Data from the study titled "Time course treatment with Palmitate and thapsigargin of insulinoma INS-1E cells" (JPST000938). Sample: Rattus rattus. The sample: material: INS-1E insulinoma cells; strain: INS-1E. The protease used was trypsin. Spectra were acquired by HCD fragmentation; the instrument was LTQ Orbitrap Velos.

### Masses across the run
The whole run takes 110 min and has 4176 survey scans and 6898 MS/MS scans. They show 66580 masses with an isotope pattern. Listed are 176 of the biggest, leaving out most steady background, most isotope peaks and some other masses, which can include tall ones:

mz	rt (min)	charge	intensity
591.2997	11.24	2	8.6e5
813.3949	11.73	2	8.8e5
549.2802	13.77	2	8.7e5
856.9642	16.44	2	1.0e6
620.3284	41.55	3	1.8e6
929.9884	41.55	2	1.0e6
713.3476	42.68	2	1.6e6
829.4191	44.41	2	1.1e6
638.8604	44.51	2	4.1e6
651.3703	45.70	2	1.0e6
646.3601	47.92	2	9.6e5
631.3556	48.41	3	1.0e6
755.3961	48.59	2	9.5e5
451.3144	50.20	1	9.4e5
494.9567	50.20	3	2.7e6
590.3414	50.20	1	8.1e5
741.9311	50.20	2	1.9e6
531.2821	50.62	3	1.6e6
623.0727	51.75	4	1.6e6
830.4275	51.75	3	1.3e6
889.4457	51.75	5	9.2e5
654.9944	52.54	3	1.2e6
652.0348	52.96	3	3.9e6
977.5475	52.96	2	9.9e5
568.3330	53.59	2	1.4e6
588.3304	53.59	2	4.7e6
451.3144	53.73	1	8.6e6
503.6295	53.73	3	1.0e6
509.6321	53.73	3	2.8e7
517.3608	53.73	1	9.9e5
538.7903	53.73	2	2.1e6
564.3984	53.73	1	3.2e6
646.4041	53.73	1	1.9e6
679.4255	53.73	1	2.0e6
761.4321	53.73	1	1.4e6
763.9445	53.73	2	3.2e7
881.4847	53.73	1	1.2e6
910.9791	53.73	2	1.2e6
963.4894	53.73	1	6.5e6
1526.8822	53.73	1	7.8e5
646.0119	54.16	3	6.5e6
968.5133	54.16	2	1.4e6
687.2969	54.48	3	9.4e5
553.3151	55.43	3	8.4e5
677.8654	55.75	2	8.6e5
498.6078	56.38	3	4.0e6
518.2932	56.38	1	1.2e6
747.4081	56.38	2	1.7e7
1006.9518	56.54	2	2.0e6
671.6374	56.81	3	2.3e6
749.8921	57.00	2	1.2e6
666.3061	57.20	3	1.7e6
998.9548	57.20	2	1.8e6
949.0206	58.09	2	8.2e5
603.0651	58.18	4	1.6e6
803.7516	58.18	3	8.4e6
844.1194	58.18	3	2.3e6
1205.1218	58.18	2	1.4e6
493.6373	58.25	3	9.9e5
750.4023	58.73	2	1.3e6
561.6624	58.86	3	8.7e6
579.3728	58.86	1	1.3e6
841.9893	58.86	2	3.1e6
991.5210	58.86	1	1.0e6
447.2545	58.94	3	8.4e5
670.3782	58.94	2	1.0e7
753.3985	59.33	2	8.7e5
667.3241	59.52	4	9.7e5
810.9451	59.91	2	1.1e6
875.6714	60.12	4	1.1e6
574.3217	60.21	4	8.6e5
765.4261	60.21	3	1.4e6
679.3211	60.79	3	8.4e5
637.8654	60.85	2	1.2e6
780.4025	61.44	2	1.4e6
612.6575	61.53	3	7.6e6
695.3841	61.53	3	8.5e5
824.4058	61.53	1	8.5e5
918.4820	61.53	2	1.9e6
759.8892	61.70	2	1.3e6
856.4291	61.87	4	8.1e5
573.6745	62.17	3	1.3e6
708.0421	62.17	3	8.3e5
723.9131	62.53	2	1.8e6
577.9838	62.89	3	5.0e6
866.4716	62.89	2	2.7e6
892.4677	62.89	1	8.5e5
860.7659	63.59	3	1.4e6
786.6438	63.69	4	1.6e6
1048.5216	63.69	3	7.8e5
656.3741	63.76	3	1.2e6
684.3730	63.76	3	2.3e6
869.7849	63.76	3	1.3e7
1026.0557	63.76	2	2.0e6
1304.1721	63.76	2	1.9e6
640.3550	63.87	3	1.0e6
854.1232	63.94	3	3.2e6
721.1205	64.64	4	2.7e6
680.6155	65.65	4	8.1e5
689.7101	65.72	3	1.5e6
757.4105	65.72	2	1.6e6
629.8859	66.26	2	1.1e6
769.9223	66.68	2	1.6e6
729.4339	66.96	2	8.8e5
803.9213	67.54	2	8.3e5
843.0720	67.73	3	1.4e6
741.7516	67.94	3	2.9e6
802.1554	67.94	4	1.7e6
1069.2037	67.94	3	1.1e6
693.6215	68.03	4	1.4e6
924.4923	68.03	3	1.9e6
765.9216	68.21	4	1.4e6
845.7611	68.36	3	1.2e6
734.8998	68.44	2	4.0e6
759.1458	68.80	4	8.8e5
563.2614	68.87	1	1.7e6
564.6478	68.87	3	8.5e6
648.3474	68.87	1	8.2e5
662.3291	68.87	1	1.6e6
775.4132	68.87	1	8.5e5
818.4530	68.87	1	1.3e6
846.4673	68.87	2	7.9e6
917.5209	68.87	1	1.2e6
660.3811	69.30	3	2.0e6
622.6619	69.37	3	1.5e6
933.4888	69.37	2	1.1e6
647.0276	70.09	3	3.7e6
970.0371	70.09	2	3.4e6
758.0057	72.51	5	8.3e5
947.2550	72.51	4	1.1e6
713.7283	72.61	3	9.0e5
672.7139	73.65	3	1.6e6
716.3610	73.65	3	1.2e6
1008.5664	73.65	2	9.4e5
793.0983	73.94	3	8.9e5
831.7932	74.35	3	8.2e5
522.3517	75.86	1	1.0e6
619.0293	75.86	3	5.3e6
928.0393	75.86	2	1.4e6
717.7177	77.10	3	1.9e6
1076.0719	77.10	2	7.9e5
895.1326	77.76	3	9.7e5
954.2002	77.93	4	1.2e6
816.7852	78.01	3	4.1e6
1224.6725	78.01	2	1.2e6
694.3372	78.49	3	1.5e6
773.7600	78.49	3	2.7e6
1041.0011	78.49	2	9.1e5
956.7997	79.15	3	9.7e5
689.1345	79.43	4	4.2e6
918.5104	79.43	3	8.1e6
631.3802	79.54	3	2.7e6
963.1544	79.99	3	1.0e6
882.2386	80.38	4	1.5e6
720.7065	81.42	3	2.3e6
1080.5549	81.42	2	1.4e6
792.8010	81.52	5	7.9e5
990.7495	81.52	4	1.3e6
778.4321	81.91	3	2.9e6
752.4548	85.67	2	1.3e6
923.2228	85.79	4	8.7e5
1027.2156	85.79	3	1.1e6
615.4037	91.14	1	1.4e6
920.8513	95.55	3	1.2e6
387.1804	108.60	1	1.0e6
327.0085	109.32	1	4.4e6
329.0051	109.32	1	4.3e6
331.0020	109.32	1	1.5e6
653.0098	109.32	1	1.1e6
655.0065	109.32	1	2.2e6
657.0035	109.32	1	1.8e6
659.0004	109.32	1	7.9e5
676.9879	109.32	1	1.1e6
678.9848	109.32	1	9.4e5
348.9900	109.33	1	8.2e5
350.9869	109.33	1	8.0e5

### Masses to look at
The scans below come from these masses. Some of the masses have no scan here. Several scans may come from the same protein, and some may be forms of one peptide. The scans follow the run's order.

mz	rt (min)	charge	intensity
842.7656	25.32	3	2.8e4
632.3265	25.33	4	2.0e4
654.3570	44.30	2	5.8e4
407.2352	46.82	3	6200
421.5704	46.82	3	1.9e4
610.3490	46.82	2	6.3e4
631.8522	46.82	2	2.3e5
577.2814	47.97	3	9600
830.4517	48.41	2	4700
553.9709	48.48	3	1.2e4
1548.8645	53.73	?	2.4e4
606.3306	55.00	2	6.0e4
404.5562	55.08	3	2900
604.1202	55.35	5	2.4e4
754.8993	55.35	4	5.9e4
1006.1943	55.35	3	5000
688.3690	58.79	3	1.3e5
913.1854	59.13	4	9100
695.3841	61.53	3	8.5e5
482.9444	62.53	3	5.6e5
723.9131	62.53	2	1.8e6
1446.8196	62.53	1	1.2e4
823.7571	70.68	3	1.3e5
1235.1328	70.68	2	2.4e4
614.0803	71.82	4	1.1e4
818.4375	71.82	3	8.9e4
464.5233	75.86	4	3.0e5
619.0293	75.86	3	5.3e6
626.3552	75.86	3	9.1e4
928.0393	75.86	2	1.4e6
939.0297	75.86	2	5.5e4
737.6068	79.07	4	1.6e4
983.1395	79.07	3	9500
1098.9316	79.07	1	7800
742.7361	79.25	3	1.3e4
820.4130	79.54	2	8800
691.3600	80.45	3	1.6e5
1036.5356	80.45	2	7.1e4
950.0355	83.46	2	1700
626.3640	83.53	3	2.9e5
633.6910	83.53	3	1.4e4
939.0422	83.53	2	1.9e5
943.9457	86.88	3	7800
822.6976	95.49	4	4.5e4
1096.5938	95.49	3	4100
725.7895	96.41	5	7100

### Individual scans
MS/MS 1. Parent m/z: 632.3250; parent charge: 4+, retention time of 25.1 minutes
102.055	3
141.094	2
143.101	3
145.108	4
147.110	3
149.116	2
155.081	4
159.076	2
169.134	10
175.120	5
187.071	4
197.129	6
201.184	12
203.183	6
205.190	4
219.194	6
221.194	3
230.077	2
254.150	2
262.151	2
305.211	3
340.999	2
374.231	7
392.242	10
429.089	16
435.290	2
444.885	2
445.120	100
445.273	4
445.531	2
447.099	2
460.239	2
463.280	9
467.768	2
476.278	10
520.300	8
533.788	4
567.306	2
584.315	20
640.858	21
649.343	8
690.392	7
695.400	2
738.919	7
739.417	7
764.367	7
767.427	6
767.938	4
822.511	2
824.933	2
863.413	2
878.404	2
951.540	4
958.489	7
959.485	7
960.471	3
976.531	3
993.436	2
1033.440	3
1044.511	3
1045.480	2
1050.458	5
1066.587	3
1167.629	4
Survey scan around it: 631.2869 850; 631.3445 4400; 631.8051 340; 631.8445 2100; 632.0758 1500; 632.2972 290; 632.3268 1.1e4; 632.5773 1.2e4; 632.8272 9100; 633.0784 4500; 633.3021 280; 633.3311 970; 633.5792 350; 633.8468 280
Marked peaks: 175.120: y1 | 262.151: y2 | 822.511: y4 | 951.540: y5 | 476.278: y5++ | 1066.587: y6 | 533.788: y6++ | 1167.629: y7 | 584.315: y7++ | 640.858: y8++ | 690.392: y9++ | 738.919: y10++ | 767.427: y11++ | 824.933: y12++ | 392.242: b1 | 463.280: b2 | 520.300: b3 | 649.343: b4 | 764.367: b5 | 878.404: b6 | 993.436: b7 | 1050.458: b8 | 467.768: y5-NH3++ | 445.273: b2-H2O | 1033.440: b8-NH3 | 435.290: a2 | 254.150: int(GPV) | 102.055: immonium E | 305.211: cleaved tag | 739.417: y10++ 13C | 767.938: y11++ 13C
Candidate peptides:
  (itraq8)-SAGEDNDGPVLTDEQK(itraq8)SR | 99%
From: ADP-ribosylation factor-like protein 6-interacting protein 4 (Arl6ip4, Q4V8I5, Rattus norvegicus)

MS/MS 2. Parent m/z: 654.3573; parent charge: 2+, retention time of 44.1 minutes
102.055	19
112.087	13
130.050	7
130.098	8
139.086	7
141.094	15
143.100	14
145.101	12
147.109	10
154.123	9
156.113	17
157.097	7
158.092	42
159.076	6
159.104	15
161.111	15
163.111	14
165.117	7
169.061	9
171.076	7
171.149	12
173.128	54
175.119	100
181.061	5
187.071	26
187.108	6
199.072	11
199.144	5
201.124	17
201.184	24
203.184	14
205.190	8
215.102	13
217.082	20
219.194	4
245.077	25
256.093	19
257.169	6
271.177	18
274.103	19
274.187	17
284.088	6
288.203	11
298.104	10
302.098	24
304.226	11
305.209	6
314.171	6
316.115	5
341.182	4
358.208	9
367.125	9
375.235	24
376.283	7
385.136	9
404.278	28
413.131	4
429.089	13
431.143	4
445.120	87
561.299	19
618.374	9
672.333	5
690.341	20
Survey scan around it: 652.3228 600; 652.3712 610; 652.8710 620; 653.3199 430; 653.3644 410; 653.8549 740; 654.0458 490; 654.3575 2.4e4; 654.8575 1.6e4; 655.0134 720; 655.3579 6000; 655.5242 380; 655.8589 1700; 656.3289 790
Marked peaks: 175.119: y1 | 288.203: y2 | 375.235: y3 | 561.299: y5 | 690.341: y6 | 404.278: b1 | 618.374: b3 | 158.092: y1-NH3 | 271.177: y2-NH3 | 358.208: y3-NH3 | 672.333: y6-H2O | 376.283: a1 | 256.093: int(GES-H2O) | 274.103: int(GES) | 284.088: int(DEG-H2O) | 298.104: int(EGE-H2O) | 302.098: int(DEG) | 316.115: int(EGE) | 431.143: int(DEGE) | 102.055: immonium E | 112.087: immonium R-NH3 | 305.209: cleaved tag
Candidate peptides:
  (itraq8)-VVDEGESLR | 99%
From: Eukaryotic translation initiation factor 4 gamma, 3 (Eif4g3, A0A8I6A378, Rattus norvegicus)

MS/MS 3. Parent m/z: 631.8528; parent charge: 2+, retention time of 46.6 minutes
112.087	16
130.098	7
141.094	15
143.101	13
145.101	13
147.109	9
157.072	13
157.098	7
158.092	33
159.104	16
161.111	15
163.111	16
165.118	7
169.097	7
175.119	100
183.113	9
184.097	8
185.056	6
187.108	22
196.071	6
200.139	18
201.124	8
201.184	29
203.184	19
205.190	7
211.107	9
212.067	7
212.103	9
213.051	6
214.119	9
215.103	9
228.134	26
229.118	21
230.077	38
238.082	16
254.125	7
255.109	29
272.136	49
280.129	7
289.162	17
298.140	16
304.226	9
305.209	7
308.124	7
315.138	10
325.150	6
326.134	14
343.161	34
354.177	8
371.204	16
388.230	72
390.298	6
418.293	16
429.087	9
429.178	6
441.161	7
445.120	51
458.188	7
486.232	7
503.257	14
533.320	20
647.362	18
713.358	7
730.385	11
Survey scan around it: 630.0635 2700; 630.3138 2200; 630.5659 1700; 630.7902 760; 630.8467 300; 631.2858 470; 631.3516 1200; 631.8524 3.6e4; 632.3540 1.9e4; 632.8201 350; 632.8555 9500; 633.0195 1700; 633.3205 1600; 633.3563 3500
Marked peaks: 175.119: y1 | 289.162: y2 | 388.230: y3 | 503.257: y4 | 730.385: y6 | 418.293: b1 | 533.320: b2 | 647.362: b3 | 158.092: y1-NH3 | 272.136: y2-NH3 | 371.204: y3-NH3 | 486.232: y4-NH3 | 713.358: y6-NH3 | 390.298: a1 | 343.161: int(DNL) | 458.188: int(DNLD) | 112.087: immonium R-NH3 | 305.209: cleaved tag
Candidate peptides:
  (itraq8)-IDNLDVNR | 98%
From: PC4 and SFRS1-interacting protein (Psip1, Q812D1, Rattus norvegicus)

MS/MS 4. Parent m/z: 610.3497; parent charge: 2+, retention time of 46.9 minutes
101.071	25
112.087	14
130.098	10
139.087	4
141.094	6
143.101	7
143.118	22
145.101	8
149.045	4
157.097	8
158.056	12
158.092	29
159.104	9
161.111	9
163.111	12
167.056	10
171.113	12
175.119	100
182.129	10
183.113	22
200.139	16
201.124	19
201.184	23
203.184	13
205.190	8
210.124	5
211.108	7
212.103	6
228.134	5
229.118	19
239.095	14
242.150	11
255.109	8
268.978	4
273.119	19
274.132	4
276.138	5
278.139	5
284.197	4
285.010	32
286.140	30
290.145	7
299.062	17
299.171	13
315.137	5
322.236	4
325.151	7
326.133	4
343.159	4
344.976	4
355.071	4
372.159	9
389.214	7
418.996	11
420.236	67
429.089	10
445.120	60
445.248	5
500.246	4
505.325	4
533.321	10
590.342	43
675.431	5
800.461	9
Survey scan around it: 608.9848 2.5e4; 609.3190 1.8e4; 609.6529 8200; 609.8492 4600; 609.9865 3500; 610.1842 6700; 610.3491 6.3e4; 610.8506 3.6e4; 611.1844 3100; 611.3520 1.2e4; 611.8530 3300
Marked peaks: 175.119: y1 | 290.145: y2 | 389.214: y3 | 800.461: y7 | 420.236: b1 | 533.321: b2 | 590.342: b3 | 158.092: y1-NH3 | 273.119: y2-NH3 | 500.246: y4-NH3 | 505.325: a2 | 284.197: int(LGI) | 299.171: int(GIQ) | 343.159: int(QVD) | 101.071: immonium Q | 112.087: immonium R-NH3
Candidate peptides:
  (itraq8)-DLGIQVDR | 99%
From: DNA (cytosine-5)-methyltransferase 3A (Dnmt3a, Q1LZ53, Rattus norvegicus)

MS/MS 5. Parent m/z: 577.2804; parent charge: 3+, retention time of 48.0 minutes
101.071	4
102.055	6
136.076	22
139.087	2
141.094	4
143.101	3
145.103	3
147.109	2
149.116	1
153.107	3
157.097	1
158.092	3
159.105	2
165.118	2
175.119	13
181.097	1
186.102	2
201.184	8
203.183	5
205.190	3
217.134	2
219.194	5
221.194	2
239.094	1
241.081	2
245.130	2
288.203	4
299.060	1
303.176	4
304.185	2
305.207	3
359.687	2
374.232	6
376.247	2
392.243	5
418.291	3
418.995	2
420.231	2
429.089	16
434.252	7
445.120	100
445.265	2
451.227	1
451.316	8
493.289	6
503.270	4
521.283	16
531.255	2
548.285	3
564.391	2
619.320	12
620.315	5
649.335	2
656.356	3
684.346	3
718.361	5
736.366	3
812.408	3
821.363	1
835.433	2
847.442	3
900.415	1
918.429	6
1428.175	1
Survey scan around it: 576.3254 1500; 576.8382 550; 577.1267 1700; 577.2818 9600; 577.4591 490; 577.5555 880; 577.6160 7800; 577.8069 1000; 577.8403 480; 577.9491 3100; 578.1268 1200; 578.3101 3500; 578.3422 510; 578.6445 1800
Marked peaks: none
Candidate peptides: no confident match

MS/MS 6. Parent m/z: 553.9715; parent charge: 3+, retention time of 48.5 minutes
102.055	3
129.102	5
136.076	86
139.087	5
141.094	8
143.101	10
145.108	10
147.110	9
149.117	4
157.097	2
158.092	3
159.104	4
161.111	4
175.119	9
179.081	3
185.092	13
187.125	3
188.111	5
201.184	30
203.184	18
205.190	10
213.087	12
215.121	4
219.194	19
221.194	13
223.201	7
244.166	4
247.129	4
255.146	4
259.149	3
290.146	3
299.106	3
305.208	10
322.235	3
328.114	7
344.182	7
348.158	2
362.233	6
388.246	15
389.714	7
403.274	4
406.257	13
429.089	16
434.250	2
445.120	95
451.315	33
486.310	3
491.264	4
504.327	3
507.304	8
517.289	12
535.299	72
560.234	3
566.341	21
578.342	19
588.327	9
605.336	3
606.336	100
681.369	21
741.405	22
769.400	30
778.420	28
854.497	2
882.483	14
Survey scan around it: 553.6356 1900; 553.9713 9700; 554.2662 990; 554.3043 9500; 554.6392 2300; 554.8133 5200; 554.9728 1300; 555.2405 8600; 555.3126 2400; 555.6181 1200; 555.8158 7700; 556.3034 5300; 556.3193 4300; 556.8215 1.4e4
Marked peaks: 451.315: y1 | 566.341: y2 | 681.369: y3 | 778.420: y4 | 389.714: y4++ | 406.257: b1 | 535.299: b2 | 606.336: b3 | 769.400: b4 | 882.483: b5 | 517.289: b2-H2O | 588.327: b3-H2O | 507.304: a2 | 578.342: a3 | 741.405: a4 | 854.497: a5 | 185.092: int(PD-CO) | 213.087: int(PD) | 328.114: int(PDD) | 102.055: immonium E | 136.076: immonium Y | 305.208: cleaved tag
Candidate peptides:
  (itraq8)-TEAYLPDDK(itraq8) | 99%
From: Protein transport protein sec16 (Sec16a, A0A8I5ZTA3, Rattus norvegicus)

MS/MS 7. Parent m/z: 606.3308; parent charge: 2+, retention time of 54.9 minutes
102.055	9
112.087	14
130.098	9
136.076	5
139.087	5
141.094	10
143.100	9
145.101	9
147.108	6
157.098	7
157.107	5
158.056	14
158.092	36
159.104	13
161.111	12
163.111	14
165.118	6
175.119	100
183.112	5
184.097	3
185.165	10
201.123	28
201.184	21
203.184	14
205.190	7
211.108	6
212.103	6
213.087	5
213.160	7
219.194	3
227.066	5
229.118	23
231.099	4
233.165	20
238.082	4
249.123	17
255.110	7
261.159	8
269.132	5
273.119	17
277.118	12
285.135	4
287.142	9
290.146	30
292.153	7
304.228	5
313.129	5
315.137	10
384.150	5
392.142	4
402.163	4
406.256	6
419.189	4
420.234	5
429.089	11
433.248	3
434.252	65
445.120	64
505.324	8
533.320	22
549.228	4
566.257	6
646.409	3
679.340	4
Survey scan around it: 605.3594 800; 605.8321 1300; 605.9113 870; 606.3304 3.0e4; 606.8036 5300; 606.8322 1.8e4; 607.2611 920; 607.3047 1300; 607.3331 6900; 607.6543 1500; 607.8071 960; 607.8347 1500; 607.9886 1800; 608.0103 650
Marked peaks: 175.119: y1 | 290.146: y2 | 419.189: y3 | 566.257: y4 | 679.340: y5 | 434.252: b1 | 533.320: b2 | 646.409: b3 | 157.107: y1-H2O | 158.092: y1-NH3 | 273.119: y2-NH3 | 402.163: y3-NH3 | 549.228: y4-NH3 | 406.256: a1 | 505.324: a2 | 392.142: int(FED) | 102.055: immonium E | 112.087: immonium R-NH3
Candidate peptides:
  (itraq8)-EVLFEDR | 99%
From: Round spermatid basic protein 1 (Rsbn1, D4A1U7, Rattus norvegicus)

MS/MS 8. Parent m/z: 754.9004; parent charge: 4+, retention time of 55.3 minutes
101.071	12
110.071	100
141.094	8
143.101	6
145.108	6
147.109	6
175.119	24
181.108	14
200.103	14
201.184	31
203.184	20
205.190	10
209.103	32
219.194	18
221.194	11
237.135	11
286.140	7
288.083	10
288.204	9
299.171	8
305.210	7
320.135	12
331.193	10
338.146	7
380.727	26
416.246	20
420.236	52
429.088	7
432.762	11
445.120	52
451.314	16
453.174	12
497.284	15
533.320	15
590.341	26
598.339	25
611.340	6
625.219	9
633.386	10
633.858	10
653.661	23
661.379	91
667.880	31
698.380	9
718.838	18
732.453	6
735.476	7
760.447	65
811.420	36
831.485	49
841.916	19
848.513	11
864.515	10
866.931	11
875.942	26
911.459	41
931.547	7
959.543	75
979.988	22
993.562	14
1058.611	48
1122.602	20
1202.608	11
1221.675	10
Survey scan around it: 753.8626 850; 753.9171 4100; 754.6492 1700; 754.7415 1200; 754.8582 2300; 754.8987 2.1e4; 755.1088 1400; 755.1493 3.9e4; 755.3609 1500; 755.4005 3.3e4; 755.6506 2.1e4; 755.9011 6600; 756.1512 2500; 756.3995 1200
Marked peaks: 175.119: y1 | 735.476: y3 | 864.515: y4 | 432.762: y4++ | 993.562: y5 | 497.284: y5++ | 1122.602: y6 | 1221.675: y7 | 611.340: y7++ | 667.880: y8++ | 420.236: b1 | 533.320: b2 | 590.341: b3 | 661.379: b4 | 760.447: b5 | 831.485: b6 | 959.543: b7 | 1058.611: b8 | 598.339: b9++ | 633.858: b10++ | 698.380: b11++ | 866.931: y12-NH3++ | 633.386: a4 | 732.453: a5 | 931.547: a7 | 181.108: int(HA-CO) | 200.103: int(AQ) | 209.103: int(HA) | 237.135: int(VH) | 286.140: int(GDI) | 299.171: int(VAQ) | 320.135: int(HAE-H2O) | 338.146: int(HAE) | 101.071: immonium Q | 110.071: immonium H | 305.210: cleaved tag
Candidate peptides:
  (itraq8)-DLGAVAQVHAENGDIVEEEQK(itraq8)R isolated at M+1 | 90%

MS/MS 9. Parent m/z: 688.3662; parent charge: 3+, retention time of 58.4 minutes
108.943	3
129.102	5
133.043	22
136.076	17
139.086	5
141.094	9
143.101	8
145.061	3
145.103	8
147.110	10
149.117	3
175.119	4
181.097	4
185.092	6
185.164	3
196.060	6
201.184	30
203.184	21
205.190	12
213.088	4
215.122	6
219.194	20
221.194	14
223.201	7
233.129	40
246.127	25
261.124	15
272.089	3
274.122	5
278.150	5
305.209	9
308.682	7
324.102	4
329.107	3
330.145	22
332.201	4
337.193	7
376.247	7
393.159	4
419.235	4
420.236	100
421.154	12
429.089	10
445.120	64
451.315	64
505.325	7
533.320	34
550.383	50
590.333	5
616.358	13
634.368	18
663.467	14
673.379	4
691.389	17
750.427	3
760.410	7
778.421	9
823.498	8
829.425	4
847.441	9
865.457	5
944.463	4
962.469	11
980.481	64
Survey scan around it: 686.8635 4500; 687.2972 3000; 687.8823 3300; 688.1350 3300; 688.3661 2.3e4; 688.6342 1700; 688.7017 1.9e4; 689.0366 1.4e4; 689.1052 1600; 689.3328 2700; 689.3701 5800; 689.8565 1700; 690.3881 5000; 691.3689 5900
Marked peaks: 451.315: y1 | 550.383: y2 | 663.467: y3 | 823.498: y4 | 420.236: b1 | 533.320: b2 | 634.368: b3 | 691.389: b4 | 778.421: b5 | 865.457: b6 | 980.481: b7 | 616.358: b3-H2O | 673.379: b4-H2O | 760.410: b5-H2O | 847.441: b6-H2O | 962.469: b7-H2O | 505.325: a2 | 750.427: a5 | 145.061: int(GS) | 185.092: int(DP-CO) | 213.088: int(DP) | 233.129: int(PY-CO) | 246.127: int(C(cam)I-CO) | 261.124: int(PY) | 274.122: int(C(cam)I) | 324.102: int(YC(cam)) | 421.154: int(PYC(cam)) | 133.043: immonium C(cam) | 136.076: immonium Y | 305.209: cleaved tag
Candidate peptides:
  (itraq8)-DITGSSDPYC(cam)IVK(itraq8) | 99%
From: RAS p21 protein activator 4 (Rasa4, D3ZQH9, Rattus norvegicus)

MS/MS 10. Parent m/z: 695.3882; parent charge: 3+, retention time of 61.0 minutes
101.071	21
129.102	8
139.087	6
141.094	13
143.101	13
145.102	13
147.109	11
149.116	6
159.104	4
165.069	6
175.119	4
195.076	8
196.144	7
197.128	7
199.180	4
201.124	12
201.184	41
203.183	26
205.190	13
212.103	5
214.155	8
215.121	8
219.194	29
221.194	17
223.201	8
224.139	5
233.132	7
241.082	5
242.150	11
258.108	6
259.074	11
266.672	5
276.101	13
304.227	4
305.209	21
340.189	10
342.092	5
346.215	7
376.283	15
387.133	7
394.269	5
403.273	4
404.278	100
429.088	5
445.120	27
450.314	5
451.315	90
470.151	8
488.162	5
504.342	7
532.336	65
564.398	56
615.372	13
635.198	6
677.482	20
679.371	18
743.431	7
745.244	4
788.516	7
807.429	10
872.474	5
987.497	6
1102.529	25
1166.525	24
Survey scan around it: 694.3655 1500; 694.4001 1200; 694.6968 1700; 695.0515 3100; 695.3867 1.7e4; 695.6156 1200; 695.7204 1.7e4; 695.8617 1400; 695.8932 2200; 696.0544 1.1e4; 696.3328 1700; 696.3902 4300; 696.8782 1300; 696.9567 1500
Marked peaks: 451.315: y1 | 564.398: y2 | 677.482: y3 | 403.273: y4++ | 404.278: b1 | 532.336: b2 | 679.371: b3 | 807.429: b4 | 1166.525: b7 | 788.516: y4-NH3 | 615.372: b3-CH4SO | 743.431: b4-CH4SO | 872.474: b5-CH4SO | 987.497: b6-CH4SO | 1102.529: b7-CH4SO | 376.283: a1 | 504.342: a2 | 214.155: int(IQ-CO) | 242.150: int(IQ) | 258.108: int(QE) | 276.101: int(QM(ox)) | 488.162: int(QEDD) | 101.071: immonium Q | 305.209: cleaved tag
Candidate peptides:
  (itraq8)-VQM(ox)QEDDIQLLK(itraq8) | 99%
From: Echinoderm microtubule-associated protein-like 1 (Eml1, Q4V8C3, Rattus norvegicus)

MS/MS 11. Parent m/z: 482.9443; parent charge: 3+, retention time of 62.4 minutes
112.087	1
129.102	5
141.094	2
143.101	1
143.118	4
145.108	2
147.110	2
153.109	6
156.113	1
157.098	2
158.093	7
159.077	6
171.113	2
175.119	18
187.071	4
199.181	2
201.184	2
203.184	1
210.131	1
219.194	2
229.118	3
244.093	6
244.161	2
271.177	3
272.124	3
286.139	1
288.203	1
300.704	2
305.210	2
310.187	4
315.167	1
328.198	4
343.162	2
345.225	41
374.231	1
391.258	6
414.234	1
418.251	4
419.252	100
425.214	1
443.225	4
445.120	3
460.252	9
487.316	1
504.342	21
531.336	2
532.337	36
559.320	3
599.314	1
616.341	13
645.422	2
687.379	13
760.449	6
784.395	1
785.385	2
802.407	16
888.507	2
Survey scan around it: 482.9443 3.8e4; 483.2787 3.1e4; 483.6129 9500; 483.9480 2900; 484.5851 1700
Marked peaks: 175.119: y1 | 288.203: y2 | 345.225: y3 | 460.252: y4 | 559.320: y5 | 616.341: y6 | 687.379: y7 | 802.407: y8 | 419.252: b1 | 532.337: b2 | 645.422: b3 | 760.449: b4 | 888.507: b6 | 158.093: y1-NH3 | 271.177: y2-NH3 | 328.198: y3-NH3 | 443.225: y4-NH3 | 599.314: y6-NH3 | 784.395: y8-H2O | 785.385: y8-NH3 | 391.258: a1 | 504.342: a2 | 129.102: int(GV-CO) | 143.118: int(GL-CO) | 157.098: int(GV) | 159.077: int(DA-CO) | 171.113: int(GL) | 187.071: int(DA) | 229.118: int(ID) | 244.093: int(DAG) | 272.124: int(GVD) | 286.139: int(DGL) | 343.162: int(DAGV) | 112.087: immonium R-NH3 | 305.210: cleaved tag
Candidate peptides:
  (itraq8)-NLIDAGVDGLR | 99%
From: Inosine-5'-monophosphate dehydrogenase 1 (Impdh1, D3ZLZ7, Rattus norvegicus)

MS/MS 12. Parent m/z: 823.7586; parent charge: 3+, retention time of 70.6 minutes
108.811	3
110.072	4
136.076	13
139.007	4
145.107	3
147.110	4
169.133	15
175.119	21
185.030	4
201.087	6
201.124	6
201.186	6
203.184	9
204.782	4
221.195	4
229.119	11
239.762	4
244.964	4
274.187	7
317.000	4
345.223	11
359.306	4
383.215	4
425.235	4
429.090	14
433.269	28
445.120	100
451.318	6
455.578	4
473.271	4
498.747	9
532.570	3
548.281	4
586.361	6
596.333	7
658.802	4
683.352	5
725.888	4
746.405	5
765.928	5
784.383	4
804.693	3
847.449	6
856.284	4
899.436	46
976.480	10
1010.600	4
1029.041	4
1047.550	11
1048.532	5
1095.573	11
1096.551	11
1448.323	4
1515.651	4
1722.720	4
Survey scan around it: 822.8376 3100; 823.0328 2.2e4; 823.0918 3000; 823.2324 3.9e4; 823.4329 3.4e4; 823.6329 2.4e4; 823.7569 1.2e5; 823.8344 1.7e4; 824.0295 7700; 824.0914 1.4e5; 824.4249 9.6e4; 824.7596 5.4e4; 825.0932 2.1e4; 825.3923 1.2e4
Marked peaks: 175.119: y1 | 274.187: y2 | 345.223: y3 | 586.361: y5 | 746.405: y6 | 847.449: y7 | 976.480: y8 | 1047.550: y9 | 433.269: b1 | 596.333: b2 | 683.352: b3 | 784.383: b4 | 899.436: b5 | 1095.573: b7 | 425.235: int(PVVE) | 136.076: immonium Y
Candidate peptides:
  (itraq8)-QYSTDPVVEVAETC(cam)QLAVR | 99%
From: Deoxyhypusine hydroxylase (Dohh, Q5PPJ4, Rattus norvegicus)

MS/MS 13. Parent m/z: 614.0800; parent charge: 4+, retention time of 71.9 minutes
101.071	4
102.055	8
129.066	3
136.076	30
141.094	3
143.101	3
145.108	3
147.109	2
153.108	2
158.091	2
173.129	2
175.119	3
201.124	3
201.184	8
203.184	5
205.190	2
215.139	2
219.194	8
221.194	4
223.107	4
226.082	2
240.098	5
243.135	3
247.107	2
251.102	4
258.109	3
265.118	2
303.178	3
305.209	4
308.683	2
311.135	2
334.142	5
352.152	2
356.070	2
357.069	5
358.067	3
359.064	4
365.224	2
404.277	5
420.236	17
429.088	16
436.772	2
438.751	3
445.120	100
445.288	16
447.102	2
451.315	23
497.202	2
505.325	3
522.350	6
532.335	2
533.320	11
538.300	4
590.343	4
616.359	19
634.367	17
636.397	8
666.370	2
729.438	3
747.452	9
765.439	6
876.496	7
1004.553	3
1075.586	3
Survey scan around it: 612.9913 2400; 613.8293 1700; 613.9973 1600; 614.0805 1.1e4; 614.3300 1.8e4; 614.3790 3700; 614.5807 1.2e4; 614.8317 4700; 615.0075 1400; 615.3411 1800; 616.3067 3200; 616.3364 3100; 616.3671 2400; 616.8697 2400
Marked peaks: 451.315: y1 | 522.350: y2 | 636.397: y3 | 765.439: y4 | 420.236: b1 | 533.320: b2 | 634.367: b3 | 747.452: b4 | 876.496: b5 | 1004.553: b6 | 1075.586: b7 | 616.359: b3-H2O | 729.438: b4-H2O | 505.325: a2 | 334.142: int(SYT-H2O) | 352.152: int(SYT) | 101.071: immonium Q | 102.055: immonium E | 136.076: immonium Y | 305.209: cleaved tag
Candidate peptides:
  (itraq8)-DLTLEQAYSYTVENAK(itraq8) | 99%
From: Tryptophan--tRNA ligase, cytoplasmic (Wars1, Q6P7B0, Rattus norvegicus)

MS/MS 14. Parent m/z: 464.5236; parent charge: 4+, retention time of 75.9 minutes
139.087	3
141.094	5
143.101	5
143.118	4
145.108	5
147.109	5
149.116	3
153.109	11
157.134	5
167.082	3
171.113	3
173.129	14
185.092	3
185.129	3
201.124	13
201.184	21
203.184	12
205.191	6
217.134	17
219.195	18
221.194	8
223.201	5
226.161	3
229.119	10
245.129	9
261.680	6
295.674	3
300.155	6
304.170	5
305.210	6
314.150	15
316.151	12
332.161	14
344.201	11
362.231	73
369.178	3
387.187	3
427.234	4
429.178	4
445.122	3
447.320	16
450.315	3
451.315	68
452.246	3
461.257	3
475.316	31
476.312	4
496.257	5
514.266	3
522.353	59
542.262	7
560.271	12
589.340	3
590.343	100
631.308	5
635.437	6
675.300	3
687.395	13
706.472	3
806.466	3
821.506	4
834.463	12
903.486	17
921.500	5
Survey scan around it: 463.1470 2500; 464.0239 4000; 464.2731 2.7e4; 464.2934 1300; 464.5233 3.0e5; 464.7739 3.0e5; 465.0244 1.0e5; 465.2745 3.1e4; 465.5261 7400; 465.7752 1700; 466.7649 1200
Marked peaks: 451.315: y1 | 226.161: y1++ | 522.353: y2 | 261.680: y2++ | 635.437: y3 | 706.472: y4 | 821.506: y5 | 362.231: b1 | 475.316: b2 | 590.343: b3 | 687.395: b4 | 834.463: b5 | 921.500: b6 | 903.486: b6-H2O | 447.320: a2 | 806.466: a5 | 157.134: int(AL-CO) | 173.129: int(SL-CO) | 185.129: int(AL) | 201.124: int(SL) | 217.134: int(PF-CO) | 229.119: int(ID) | 245.129: int(PF) | 300.155: int(LDA) | 314.150: int(PFS-H2O) | 316.151: int(SLD) | 332.161: int(PFS) | 387.187: int(SLDA) | 560.271: int(PFSLD) | 631.308: int(PFSLDA) | 305.210: cleaved tag | 476.312: b2 13C
Candidate peptides:
  (itraq8)-GIDPFSLDALAK(itraq8) | 99%
From: T-complex protein 1 subunit zeta (Cct6a, F7ELS2, Rattus norvegicus)

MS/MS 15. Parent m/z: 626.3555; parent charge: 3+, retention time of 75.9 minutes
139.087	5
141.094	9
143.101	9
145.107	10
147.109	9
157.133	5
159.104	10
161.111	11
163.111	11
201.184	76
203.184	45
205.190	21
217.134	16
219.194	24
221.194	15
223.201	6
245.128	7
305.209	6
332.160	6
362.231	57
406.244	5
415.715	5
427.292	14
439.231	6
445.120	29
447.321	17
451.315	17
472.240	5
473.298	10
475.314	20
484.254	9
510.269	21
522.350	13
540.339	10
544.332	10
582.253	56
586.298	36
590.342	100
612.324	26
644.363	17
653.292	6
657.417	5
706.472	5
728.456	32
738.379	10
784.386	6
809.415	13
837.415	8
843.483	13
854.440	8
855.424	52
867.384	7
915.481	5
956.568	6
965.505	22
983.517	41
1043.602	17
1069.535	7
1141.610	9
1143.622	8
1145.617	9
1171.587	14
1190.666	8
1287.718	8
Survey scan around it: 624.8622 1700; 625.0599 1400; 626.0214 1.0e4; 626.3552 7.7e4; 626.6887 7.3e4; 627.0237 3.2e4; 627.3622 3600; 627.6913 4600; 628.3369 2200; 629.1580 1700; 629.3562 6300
Relative to scan 14, the neutral mass is about 21.98 Da heavier. The peaks in common include scan 14's b1, b2, b3, y1, y2 and y4. Moved by the same mass: that scan's y5 to 843.483.
Marked peaks: 451.315: y1 | 522.350: y2 | 706.472: y4 | 843.483: y5 | 956.568: y6 | 1043.602: y7 | 1190.666: y8 | 1287.718: y9 | 644.363: y9++ | 362.231: b1 | 475.314: b2 | 590.342: b3 | 1171.587: b8 | 447.321: a2 | 332.160: int(PFS) | 582.253: int(PFSLD(na)) | 653.292: int(PFSLD(na)A) | 305.209: cleaved tag
Candidate peptides:
  (itraq8)-GIDPFSLDALAK(itraq8), carrying a sodium ion in place of a proton (+21.982 Da) at an undetermined site | 90%
From: T-complex protein 1 subunit zeta (Cct6a, F7ELS2, Rattus norvegicus)

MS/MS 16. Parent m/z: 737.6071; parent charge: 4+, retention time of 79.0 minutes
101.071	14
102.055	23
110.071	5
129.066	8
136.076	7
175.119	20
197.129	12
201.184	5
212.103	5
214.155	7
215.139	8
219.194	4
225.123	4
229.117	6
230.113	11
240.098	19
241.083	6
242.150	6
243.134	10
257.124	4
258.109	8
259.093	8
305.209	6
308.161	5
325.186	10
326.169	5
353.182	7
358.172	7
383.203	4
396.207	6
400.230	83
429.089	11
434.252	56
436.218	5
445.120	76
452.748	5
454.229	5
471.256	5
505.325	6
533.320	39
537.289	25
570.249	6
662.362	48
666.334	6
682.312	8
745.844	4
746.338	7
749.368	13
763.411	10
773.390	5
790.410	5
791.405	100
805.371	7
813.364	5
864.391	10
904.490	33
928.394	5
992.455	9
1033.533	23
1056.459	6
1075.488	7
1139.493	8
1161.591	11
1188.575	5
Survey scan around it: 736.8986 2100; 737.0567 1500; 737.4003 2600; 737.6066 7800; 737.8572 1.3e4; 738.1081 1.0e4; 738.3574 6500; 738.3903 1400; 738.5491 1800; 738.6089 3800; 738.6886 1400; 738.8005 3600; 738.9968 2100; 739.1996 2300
Marked peaks: 175.119: y1 | 400.230: y3 | 537.289: y4 | 666.334: y5 | 813.364: y6 | 928.394: y7 | 1056.459: y8 | 434.252: b1 | 533.320: b2 | 662.362: b3 | 791.405: b4 | 904.490: b5 | 1033.533: b6 | 1161.591: b7 | 383.203: y3-NH3 | 749.368: y6-CH4SO | 864.391: y7-CH4SO | 992.455: y8-CH4SO | 1139.493: y9-CH4SO | 773.390: b4-H2O | 505.325: a2 | 763.411: a4 | 197.129: int(LT-H2O) | 212.103: int(TQ-H2O) | 214.155: int(QL-CO) | 215.139: int(LT) | 225.123: int(EL-H2O) | 229.117: int(VE) | 230.113: int(TQ) | 240.098: int(EQ-H2O) | 241.083: int(EE-H2O) | 242.150: int(QL) | 243.134: int(EL) | 257.124: int(QQ) | 258.109: int(EQ) | 259.093: int(EE) | 358.172: int(TQQ) | 471.256: int(QLTQ) | 101.071: immonium Q | 102.055: immonium E | 110.071: immonium H | 305.209: cleaved tag
Candidate peptides:
  (itraq8)-EVEELEQLTQQLM(ox)QDM(ox)EHPQR | 99%
From: Zyxin (Zyx, D4A7U1, Rattus norvegicus)

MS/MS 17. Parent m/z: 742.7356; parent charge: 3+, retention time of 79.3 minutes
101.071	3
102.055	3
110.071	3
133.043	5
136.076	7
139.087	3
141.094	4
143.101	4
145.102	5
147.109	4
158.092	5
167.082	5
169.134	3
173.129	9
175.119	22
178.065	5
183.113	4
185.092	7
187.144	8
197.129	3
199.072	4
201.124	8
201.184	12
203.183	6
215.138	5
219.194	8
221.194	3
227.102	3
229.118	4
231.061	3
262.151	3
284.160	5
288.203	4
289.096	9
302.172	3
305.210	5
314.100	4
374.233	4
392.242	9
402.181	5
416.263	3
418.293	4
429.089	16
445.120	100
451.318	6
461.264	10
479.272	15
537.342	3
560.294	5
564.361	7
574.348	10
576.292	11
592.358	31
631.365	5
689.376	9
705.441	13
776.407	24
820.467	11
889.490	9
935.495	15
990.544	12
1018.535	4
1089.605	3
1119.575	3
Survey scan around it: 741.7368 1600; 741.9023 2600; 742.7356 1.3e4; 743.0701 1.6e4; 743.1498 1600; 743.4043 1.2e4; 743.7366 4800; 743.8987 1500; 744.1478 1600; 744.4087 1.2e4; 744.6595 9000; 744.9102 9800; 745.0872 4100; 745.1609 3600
Marked peaks: 175.119: y1 | 288.203: y2 | 416.263: y3 | 576.292: y4 | 689.376: y5 | 776.407: y6 | 889.490: y7 | 990.544: y8 | 1089.605: y9 | 392.242: b1 | 479.272: b2 | 592.358: b3 | 705.441: b4 | 820.467: b5 | 935.495: b6 | 158.092: y1-NH3 | 461.264: b2-H2O | 574.348: b3-H2O | 1018.535: b7-H2O | 1119.575: b8-H2O | 564.361: a3 | 173.129: int(SL-CO) | 183.113: int(SL-H2O) | 187.144: int(TL-CO) | 197.129: int(TL-H2O) | 201.124: int(SL) | 215.138: int(TL) | 229.118: int(LD) | 231.061: int(DD) | 284.160: int(TTV-H2O) | 289.096: int(C(cam)Q) | 302.172: int(TTV) | 402.181: int(LC(cam)Q) | 101.071: immonium Q | 133.043: immonium C(cam) | 305.210: cleaved tag
Candidate peptides:
  (itraq8)-SSLLDDTTVTLSLC(cam)QLR | 99%
From: TBC1 domain containing kinase (Tbck, A0ABK0M685, Rattus norvegicus)

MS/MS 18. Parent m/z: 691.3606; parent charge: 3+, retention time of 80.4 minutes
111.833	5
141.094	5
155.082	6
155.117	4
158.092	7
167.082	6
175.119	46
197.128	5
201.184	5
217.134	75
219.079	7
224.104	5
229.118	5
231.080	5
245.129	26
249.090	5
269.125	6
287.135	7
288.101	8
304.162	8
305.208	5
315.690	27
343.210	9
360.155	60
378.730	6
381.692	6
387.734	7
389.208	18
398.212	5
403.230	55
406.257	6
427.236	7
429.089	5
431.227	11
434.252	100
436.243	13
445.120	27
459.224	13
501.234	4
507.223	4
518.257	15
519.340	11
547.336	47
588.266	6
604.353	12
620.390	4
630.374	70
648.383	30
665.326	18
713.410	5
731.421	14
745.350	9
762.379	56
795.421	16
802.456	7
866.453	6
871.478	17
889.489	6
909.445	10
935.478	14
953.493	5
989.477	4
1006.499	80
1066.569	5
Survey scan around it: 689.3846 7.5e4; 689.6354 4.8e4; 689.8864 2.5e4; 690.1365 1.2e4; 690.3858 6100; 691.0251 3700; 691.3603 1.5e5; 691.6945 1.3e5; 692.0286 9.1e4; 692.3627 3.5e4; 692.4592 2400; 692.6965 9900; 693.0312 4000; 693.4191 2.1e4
Marked peaks: 175.119: y1 | 304.162: y2 | 403.230: y3 | 518.257: y4 | 665.326: y5 | 762.379: y6 | 381.692: y6++ | 909.445: y7 | 1006.499: y8 | 434.252: b1 | 547.336: b2 | 648.383: b3 | 795.421: b4 | 866.453: b5 | 953.493: b6 | 1066.569: b7 | 158.092: y1-NH3 | 287.135: y2-NH3 | 501.234: y4-NH3 | 745.350: y6-NH3 | 989.477: y8-NH3 | 630.374: b3-H2O | 731.421: b4-CH4SO | 802.456: b5-CH4SO | 889.489: b6-CH4SO | 935.478: b6-H2O | 406.257: a1 | 519.340: a2 | 620.390: a3 | 217.134: int(PF-CO) | 219.079: int(M(ox)A) | 229.118: int(VE) | 231.080: int(TM(ox)-H2O) | 245.129: int(PF) | 249.090: int(TM(ox)) | 360.155: int(PFD) | 459.224: int(PFDV) | 507.223: int(FPFD) | 588.266: int(PFDVE) | 305.208: cleaved tag
Candidate peptides:
  (itraq8)-ELTM(ox)ASLPFPFDVER | 99%
From: 5'-3' exoribonuclease (Xrn2, A6K799, Rattus norvegicus)

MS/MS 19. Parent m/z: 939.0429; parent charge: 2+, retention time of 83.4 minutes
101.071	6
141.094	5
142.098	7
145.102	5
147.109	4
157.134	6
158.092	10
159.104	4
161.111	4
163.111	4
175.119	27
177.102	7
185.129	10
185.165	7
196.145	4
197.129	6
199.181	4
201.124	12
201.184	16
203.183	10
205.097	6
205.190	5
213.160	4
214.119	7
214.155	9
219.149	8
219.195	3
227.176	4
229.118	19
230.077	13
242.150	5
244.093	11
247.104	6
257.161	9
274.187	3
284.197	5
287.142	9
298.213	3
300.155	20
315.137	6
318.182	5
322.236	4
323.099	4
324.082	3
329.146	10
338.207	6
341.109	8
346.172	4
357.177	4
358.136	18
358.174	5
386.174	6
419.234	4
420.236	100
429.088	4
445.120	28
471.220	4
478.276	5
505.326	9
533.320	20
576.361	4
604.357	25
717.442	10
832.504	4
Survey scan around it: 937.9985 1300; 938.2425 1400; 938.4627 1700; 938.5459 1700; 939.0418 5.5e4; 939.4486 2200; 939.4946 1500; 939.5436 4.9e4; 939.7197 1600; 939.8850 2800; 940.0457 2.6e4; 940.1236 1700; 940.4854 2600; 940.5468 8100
Marked peaks: 175.119: y1 | 274.187: y2 | 478.276: y4 | 832.504: y7 | 420.236: b1 | 533.320: b2 | 604.357: b3 | 717.442: b4 | 158.092: y1-NH3 | 257.161: y2-NH3 | 505.326: a2 | 576.361: a3 | 284.197: int(ALV) | 298.213: int(LAL) | 318.182: int(LGF) | 329.146: int(VND) | 357.177: int(DQL) | 358.136: int(NDQ) | 471.220: int(NDQL) | 101.071: immonium Q
Candidate peptides:
  (itraq8)-DLALVNDQLLGFVR | 99%
From: Sister chromatid cohesion protein PDS5 homolog A (Pds5a, A4L9P7, Rattus norvegicus)

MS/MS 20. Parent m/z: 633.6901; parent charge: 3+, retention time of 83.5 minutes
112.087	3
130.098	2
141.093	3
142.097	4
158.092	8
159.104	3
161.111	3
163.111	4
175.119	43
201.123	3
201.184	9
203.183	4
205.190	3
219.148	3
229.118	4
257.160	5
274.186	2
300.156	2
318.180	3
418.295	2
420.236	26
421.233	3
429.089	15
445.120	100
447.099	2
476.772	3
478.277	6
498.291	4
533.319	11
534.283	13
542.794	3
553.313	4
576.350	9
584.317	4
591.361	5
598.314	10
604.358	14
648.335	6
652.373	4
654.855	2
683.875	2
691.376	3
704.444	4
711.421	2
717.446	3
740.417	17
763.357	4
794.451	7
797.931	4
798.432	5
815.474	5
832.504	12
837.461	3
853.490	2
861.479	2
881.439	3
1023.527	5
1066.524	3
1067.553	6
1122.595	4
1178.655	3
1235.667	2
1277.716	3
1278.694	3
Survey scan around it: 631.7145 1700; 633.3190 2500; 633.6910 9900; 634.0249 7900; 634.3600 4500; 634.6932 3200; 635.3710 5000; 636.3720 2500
Relative to scan 19, the neutral mass is about 21.98 Da heavier. Shared peaks include that scan's b1, b2, b3, b4, y1, y2, y4 and y7.
Marked peaks: 175.119: y1 | 274.186: y2 | 478.277: y4 | 591.361: y5 | 704.444: y6 | 832.504: y7 | 683.875: y12++ | 740.417: y13++ | 420.236: b1 | 533.319: b2 | 604.358: b3 | 717.446: b4 | 1067.553: b7 | 158.092: y1-NH3 | 257.160: y2-NH3 | 815.474: y7-NH3 | 1066.524: y9-NH3 | 1278.694: y11-NH3 | 318.180: int(LGF) | 112.087: immonium R-NH3 | 421.233: b1 13C
Candidate peptides:
  (itraq8)-DLALVNDQLLGFVR with a sodium ion in place of a proton (+21.982 Da); the site is not settled | 90%
From: Sister chromatid cohesion protein PDS5 homolog A (Pds5a, A4L9P7, Rattus norvegicus)

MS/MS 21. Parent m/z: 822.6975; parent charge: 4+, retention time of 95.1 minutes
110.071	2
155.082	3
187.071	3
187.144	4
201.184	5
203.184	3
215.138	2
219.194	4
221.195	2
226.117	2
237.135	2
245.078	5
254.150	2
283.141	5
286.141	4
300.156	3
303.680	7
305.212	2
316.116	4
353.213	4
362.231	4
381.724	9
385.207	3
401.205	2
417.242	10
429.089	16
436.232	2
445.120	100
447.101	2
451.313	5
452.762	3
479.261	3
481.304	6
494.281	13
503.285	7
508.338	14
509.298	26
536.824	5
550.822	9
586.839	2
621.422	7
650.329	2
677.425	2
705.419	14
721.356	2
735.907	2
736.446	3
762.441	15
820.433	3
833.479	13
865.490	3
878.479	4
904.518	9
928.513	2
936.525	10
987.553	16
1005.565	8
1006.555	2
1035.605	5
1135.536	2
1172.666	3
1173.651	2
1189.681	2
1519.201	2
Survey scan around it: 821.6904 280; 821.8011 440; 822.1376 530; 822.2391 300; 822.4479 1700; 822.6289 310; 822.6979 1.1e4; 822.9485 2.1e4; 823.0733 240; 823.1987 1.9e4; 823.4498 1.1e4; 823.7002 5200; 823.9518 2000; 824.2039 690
Marked peaks: 451.313: y1 | 508.338: y2 | 621.422: y3 | 736.446: y4 | 865.490: y5 | 936.525: y6 | 1035.605: y7 | 1172.666: y8 | 586.839: y8++ | 735.907: y11++ | 878.479: y14++ | 362.231: b1 | 509.298: b2 | 705.419: b4 | 762.441: b5 | 833.479: b6 | 904.518: b7 | 1005.565: b8 | 1189.681: b10 | 987.553: b8-H2O | 481.304: a2 | 677.425: a4 | 254.150: int(PVG) | 286.141: int(EVG) | 300.156: int(LAD) | 316.116: int(ADE) | 385.207: int(VGID) | 401.205: int(TLAD) | 436.232: int(VAQH) | 110.071: immonium H | 305.212: cleaved tag | 1006.555: b8 13C | 1173.651: y8 13C
Candidate peptides:
  (itraq8)-GFPVGAATLADEVGIDVAQHVAEDLGK(itraq8) | 99%
From: Trifunctional enzyme subunit alpha, mitochondrial (Hadha, Q64428, Rattus norvegicus)

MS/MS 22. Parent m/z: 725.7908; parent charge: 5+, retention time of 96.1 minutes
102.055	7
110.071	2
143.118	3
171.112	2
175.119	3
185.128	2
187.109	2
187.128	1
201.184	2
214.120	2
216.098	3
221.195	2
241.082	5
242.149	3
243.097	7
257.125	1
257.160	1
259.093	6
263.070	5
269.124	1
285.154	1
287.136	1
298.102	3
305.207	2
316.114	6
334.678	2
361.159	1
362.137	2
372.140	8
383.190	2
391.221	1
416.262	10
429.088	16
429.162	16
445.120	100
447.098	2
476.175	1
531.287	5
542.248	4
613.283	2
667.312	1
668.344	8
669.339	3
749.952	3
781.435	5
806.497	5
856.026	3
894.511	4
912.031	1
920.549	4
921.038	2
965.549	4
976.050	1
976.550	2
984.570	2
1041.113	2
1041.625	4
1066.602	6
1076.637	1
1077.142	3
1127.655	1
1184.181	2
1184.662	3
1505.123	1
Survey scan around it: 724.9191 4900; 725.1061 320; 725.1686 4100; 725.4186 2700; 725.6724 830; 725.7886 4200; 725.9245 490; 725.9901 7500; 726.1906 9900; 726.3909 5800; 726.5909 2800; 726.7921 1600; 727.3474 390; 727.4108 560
Marked peaks: 175.119: y1 | 416.262: y4 | 531.287: y5 | 668.344: y6 | 334.678: y6++ | 781.435: y7 | 391.221: y7++ | 894.511: y8 | 965.549: y9 | 1066.602: y10 | 749.952: y11++ | 806.497: y12++ | 856.026: y13++ | 920.549: y14++ | 984.570: y15++ | 1041.113: y16++ | 1076.637: y17++ | 1184.181: y19++ | 243.097: b2 | 372.140: b3 | 429.162: b4 | 542.248: b5 | 613.283: b6 | 912.031: y14-NH3++ | 976.050: y15-NH3++ | 214.120: int(GGV) | 242.149: int(GIA) | 257.125: int(AAGG) | 269.124: int(NTA-H2O) | 285.154: int(AGGV) | 287.136: int(NTA) | 298.102: int(EEG-H2O) | 316.114: int(EEG) | 361.159: int(GGVM(ox)) | 362.137: int(VM(ox)D) | 476.175: int(M(ox)DVN) | 102.055: immonium E | 110.071: immonium H | 305.207: cleaved tag | 669.339: y6 13C | 921.038: y14++ 13C | 976.550: y15-NH3++ 13C | 1041.625: y16++ 13C | 1077.142: y17++ 13C
Candidate peptides:
  (ac)-AEEGIAAGGVM(ox)DVNTALQEVLK(itraq8)TALIHDGLAR | 99%
From: Small ribosomal subunit protein eS12 (Rps12, P63324, Rattus norvegicus)

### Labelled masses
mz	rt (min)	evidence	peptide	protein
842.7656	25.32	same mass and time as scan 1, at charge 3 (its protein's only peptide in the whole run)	(itraq8)-SAGEDNDGPVLTDEQK(itraq8)SR	Arl6ip4 (rests on one peptide)
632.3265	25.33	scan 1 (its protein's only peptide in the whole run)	(itraq8)-SAGEDNDGPVLTDEQK(itraq8)SR	Arl6ip4 (rests on one peptide)
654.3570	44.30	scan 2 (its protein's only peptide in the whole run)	(itraq8)-VVDEGESLR	Eif4g3 (rests on one peptide)
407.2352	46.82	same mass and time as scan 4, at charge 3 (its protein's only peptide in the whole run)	(itraq8)-DLGIQVDR	Dnmt3a (rests on one peptide)
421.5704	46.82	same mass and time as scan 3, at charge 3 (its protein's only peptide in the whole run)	(itraq8)-IDNLDVNR	Psip1 (rests on one peptide)
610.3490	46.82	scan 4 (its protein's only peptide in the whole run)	(itraq8)-DLGIQVDR	Dnmt3a (rests on one peptide)
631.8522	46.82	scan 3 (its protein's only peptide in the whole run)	(itraq8)-IDNLDVNR	Psip1 (rests on one peptide)
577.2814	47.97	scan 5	unlabelled	-
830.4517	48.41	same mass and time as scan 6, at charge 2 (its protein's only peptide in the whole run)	(itraq8)-TEAYLPDDK(itraq8)	Sec16a (rests on one peptide)
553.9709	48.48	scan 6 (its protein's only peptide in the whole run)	(itraq8)-TEAYLPDDK(itraq8)	Sec16a (rests on one peptide)
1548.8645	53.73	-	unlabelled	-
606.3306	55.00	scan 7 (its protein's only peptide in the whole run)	(itraq8)-EVLFEDR	Rsbn1 (rests on one peptide)
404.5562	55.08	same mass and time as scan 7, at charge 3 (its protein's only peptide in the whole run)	(itraq8)-EVLFEDR	Rsbn1 (rests on one peptide)
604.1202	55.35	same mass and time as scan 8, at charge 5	(itraq8)-DLGAVAQVHAENGDIVEEEQK(itraq8)R isolated at M+1	-
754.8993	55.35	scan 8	(itraq8)-DLGAVAQVHAENGDIVEEEQK(itraq8)R isolated at M+1	-
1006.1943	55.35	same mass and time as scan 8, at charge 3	(itraq8)-DLGAVAQVHAENGDIVEEEQK(itraq8)R isolated at M+1	-
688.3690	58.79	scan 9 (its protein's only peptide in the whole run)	(itraq8)-DITGSSDPYC(cam)IVK(itraq8)	Rasa4 (rests on one peptide)
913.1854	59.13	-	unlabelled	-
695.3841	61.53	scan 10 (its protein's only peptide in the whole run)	(itraq8)-VQM(ox)QEDDIQLLK(itraq8)	Eml1 (rests on one peptide)
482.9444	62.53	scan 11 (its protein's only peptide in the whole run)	(itraq8)-NLIDAGVDGLR	Impdh1 (rests on one peptide)
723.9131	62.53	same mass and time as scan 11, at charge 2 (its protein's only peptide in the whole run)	(itraq8)-NLIDAGVDGLR	Impdh1 (rests on one peptide)
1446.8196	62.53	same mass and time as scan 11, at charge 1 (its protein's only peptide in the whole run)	(itraq8)-NLIDAGVDGLR	Impdh1 (rests on one peptide)
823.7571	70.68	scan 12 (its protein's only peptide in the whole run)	(itraq8)-QYSTDPVVEVAETC(cam)QLAVR	Dohh (rests on one peptide)
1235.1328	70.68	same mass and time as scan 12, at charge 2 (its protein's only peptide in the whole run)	(itraq8)-QYSTDPVVEVAETC(cam)QLAVR	Dohh (rests on one peptide)
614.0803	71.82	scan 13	(itraq8)-DLTLEQAYSYTVENAK(itraq8)	Wars1
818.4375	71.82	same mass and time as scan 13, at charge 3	(itraq8)-DLTLEQAYSYTVENAK(itraq8)	Wars1
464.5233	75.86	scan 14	(itraq8)-GIDPFSLDALAK(itraq8)	Cct6a
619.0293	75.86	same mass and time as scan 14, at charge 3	(itraq8)-GIDPFSLDALAK(itraq8)	Cct6a
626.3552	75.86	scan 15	(itraq8)-GIDPFSLDALAK(itraq8) with a sodium ion in place of a proton (+21.982 Da) (unlocalised)	Cct6a
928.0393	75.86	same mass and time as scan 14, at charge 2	(itraq8)-GIDPFSLDALAK(itraq8)	Cct6a
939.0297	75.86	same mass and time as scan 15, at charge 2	(itraq8)-GIDPFSLDALAK(itraq8) with a sodium ion in place of a proton (+21.982 Da); the site is not settled	Cct6a
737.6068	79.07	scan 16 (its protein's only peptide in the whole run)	(itraq8)-EVEELEQLTQQLM(ox)QDM(ox)EHPQR	Zyx (rests on one peptide)
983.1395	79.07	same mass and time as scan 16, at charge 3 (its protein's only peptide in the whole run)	(itraq8)-EVEELEQLTQQLM(ox)QDM(ox)EHPQR	Zyx (rests on one peptide)
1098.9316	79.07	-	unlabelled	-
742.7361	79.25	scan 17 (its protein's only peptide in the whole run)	(itraq8)-SSLLDDTTVTLSLC(cam)QLR	Tbck (rests on one peptide)
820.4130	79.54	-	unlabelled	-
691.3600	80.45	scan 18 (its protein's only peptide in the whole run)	(itraq8)-ELTM(ox)ASLPFPFDVER	Xrn2 (rests on one peptide)
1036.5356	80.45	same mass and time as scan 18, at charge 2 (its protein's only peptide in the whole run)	(itraq8)-ELTM(ox)ASLPFPFDVER	Xrn2 (rests on one peptide)
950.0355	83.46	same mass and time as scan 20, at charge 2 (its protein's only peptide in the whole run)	(itraq8)-DLALVNDQLLGFVR + a sodium ion in place of a proton (+21.982 Da) (site open)	Pds5a (rests on one peptide)
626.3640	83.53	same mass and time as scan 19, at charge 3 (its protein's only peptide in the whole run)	(itraq8)-DLALVNDQLLGFVR	Pds5a (rests on one peptide)
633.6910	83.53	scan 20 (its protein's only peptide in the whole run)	(itraq8)-DLALVNDQLLGFVR with a sodium ion in place of a proton (+21.982 Da); the site is not settled	Pds5a (rests on one peptide)
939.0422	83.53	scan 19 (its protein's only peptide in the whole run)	(itraq8)-DLALVNDQLLGFVR	Pds5a (rests on one peptide)
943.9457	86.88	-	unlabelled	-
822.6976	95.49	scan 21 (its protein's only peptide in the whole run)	(itraq8)-GFPVGAATLADEVGIDVAQHVAEDLGK(itraq8)	Hadha (rests on one peptide)
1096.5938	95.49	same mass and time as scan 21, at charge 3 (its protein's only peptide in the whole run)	(itraq8)-GFPVGAATLADEVGIDVAQHVAEDLGK(itraq8)	Hadha (rests on one peptide)
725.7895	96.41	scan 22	(ac)-AEEGIAAGGVM(ox)DVNTALQEVLK(itraq8)TALIHDGLAR	Rps12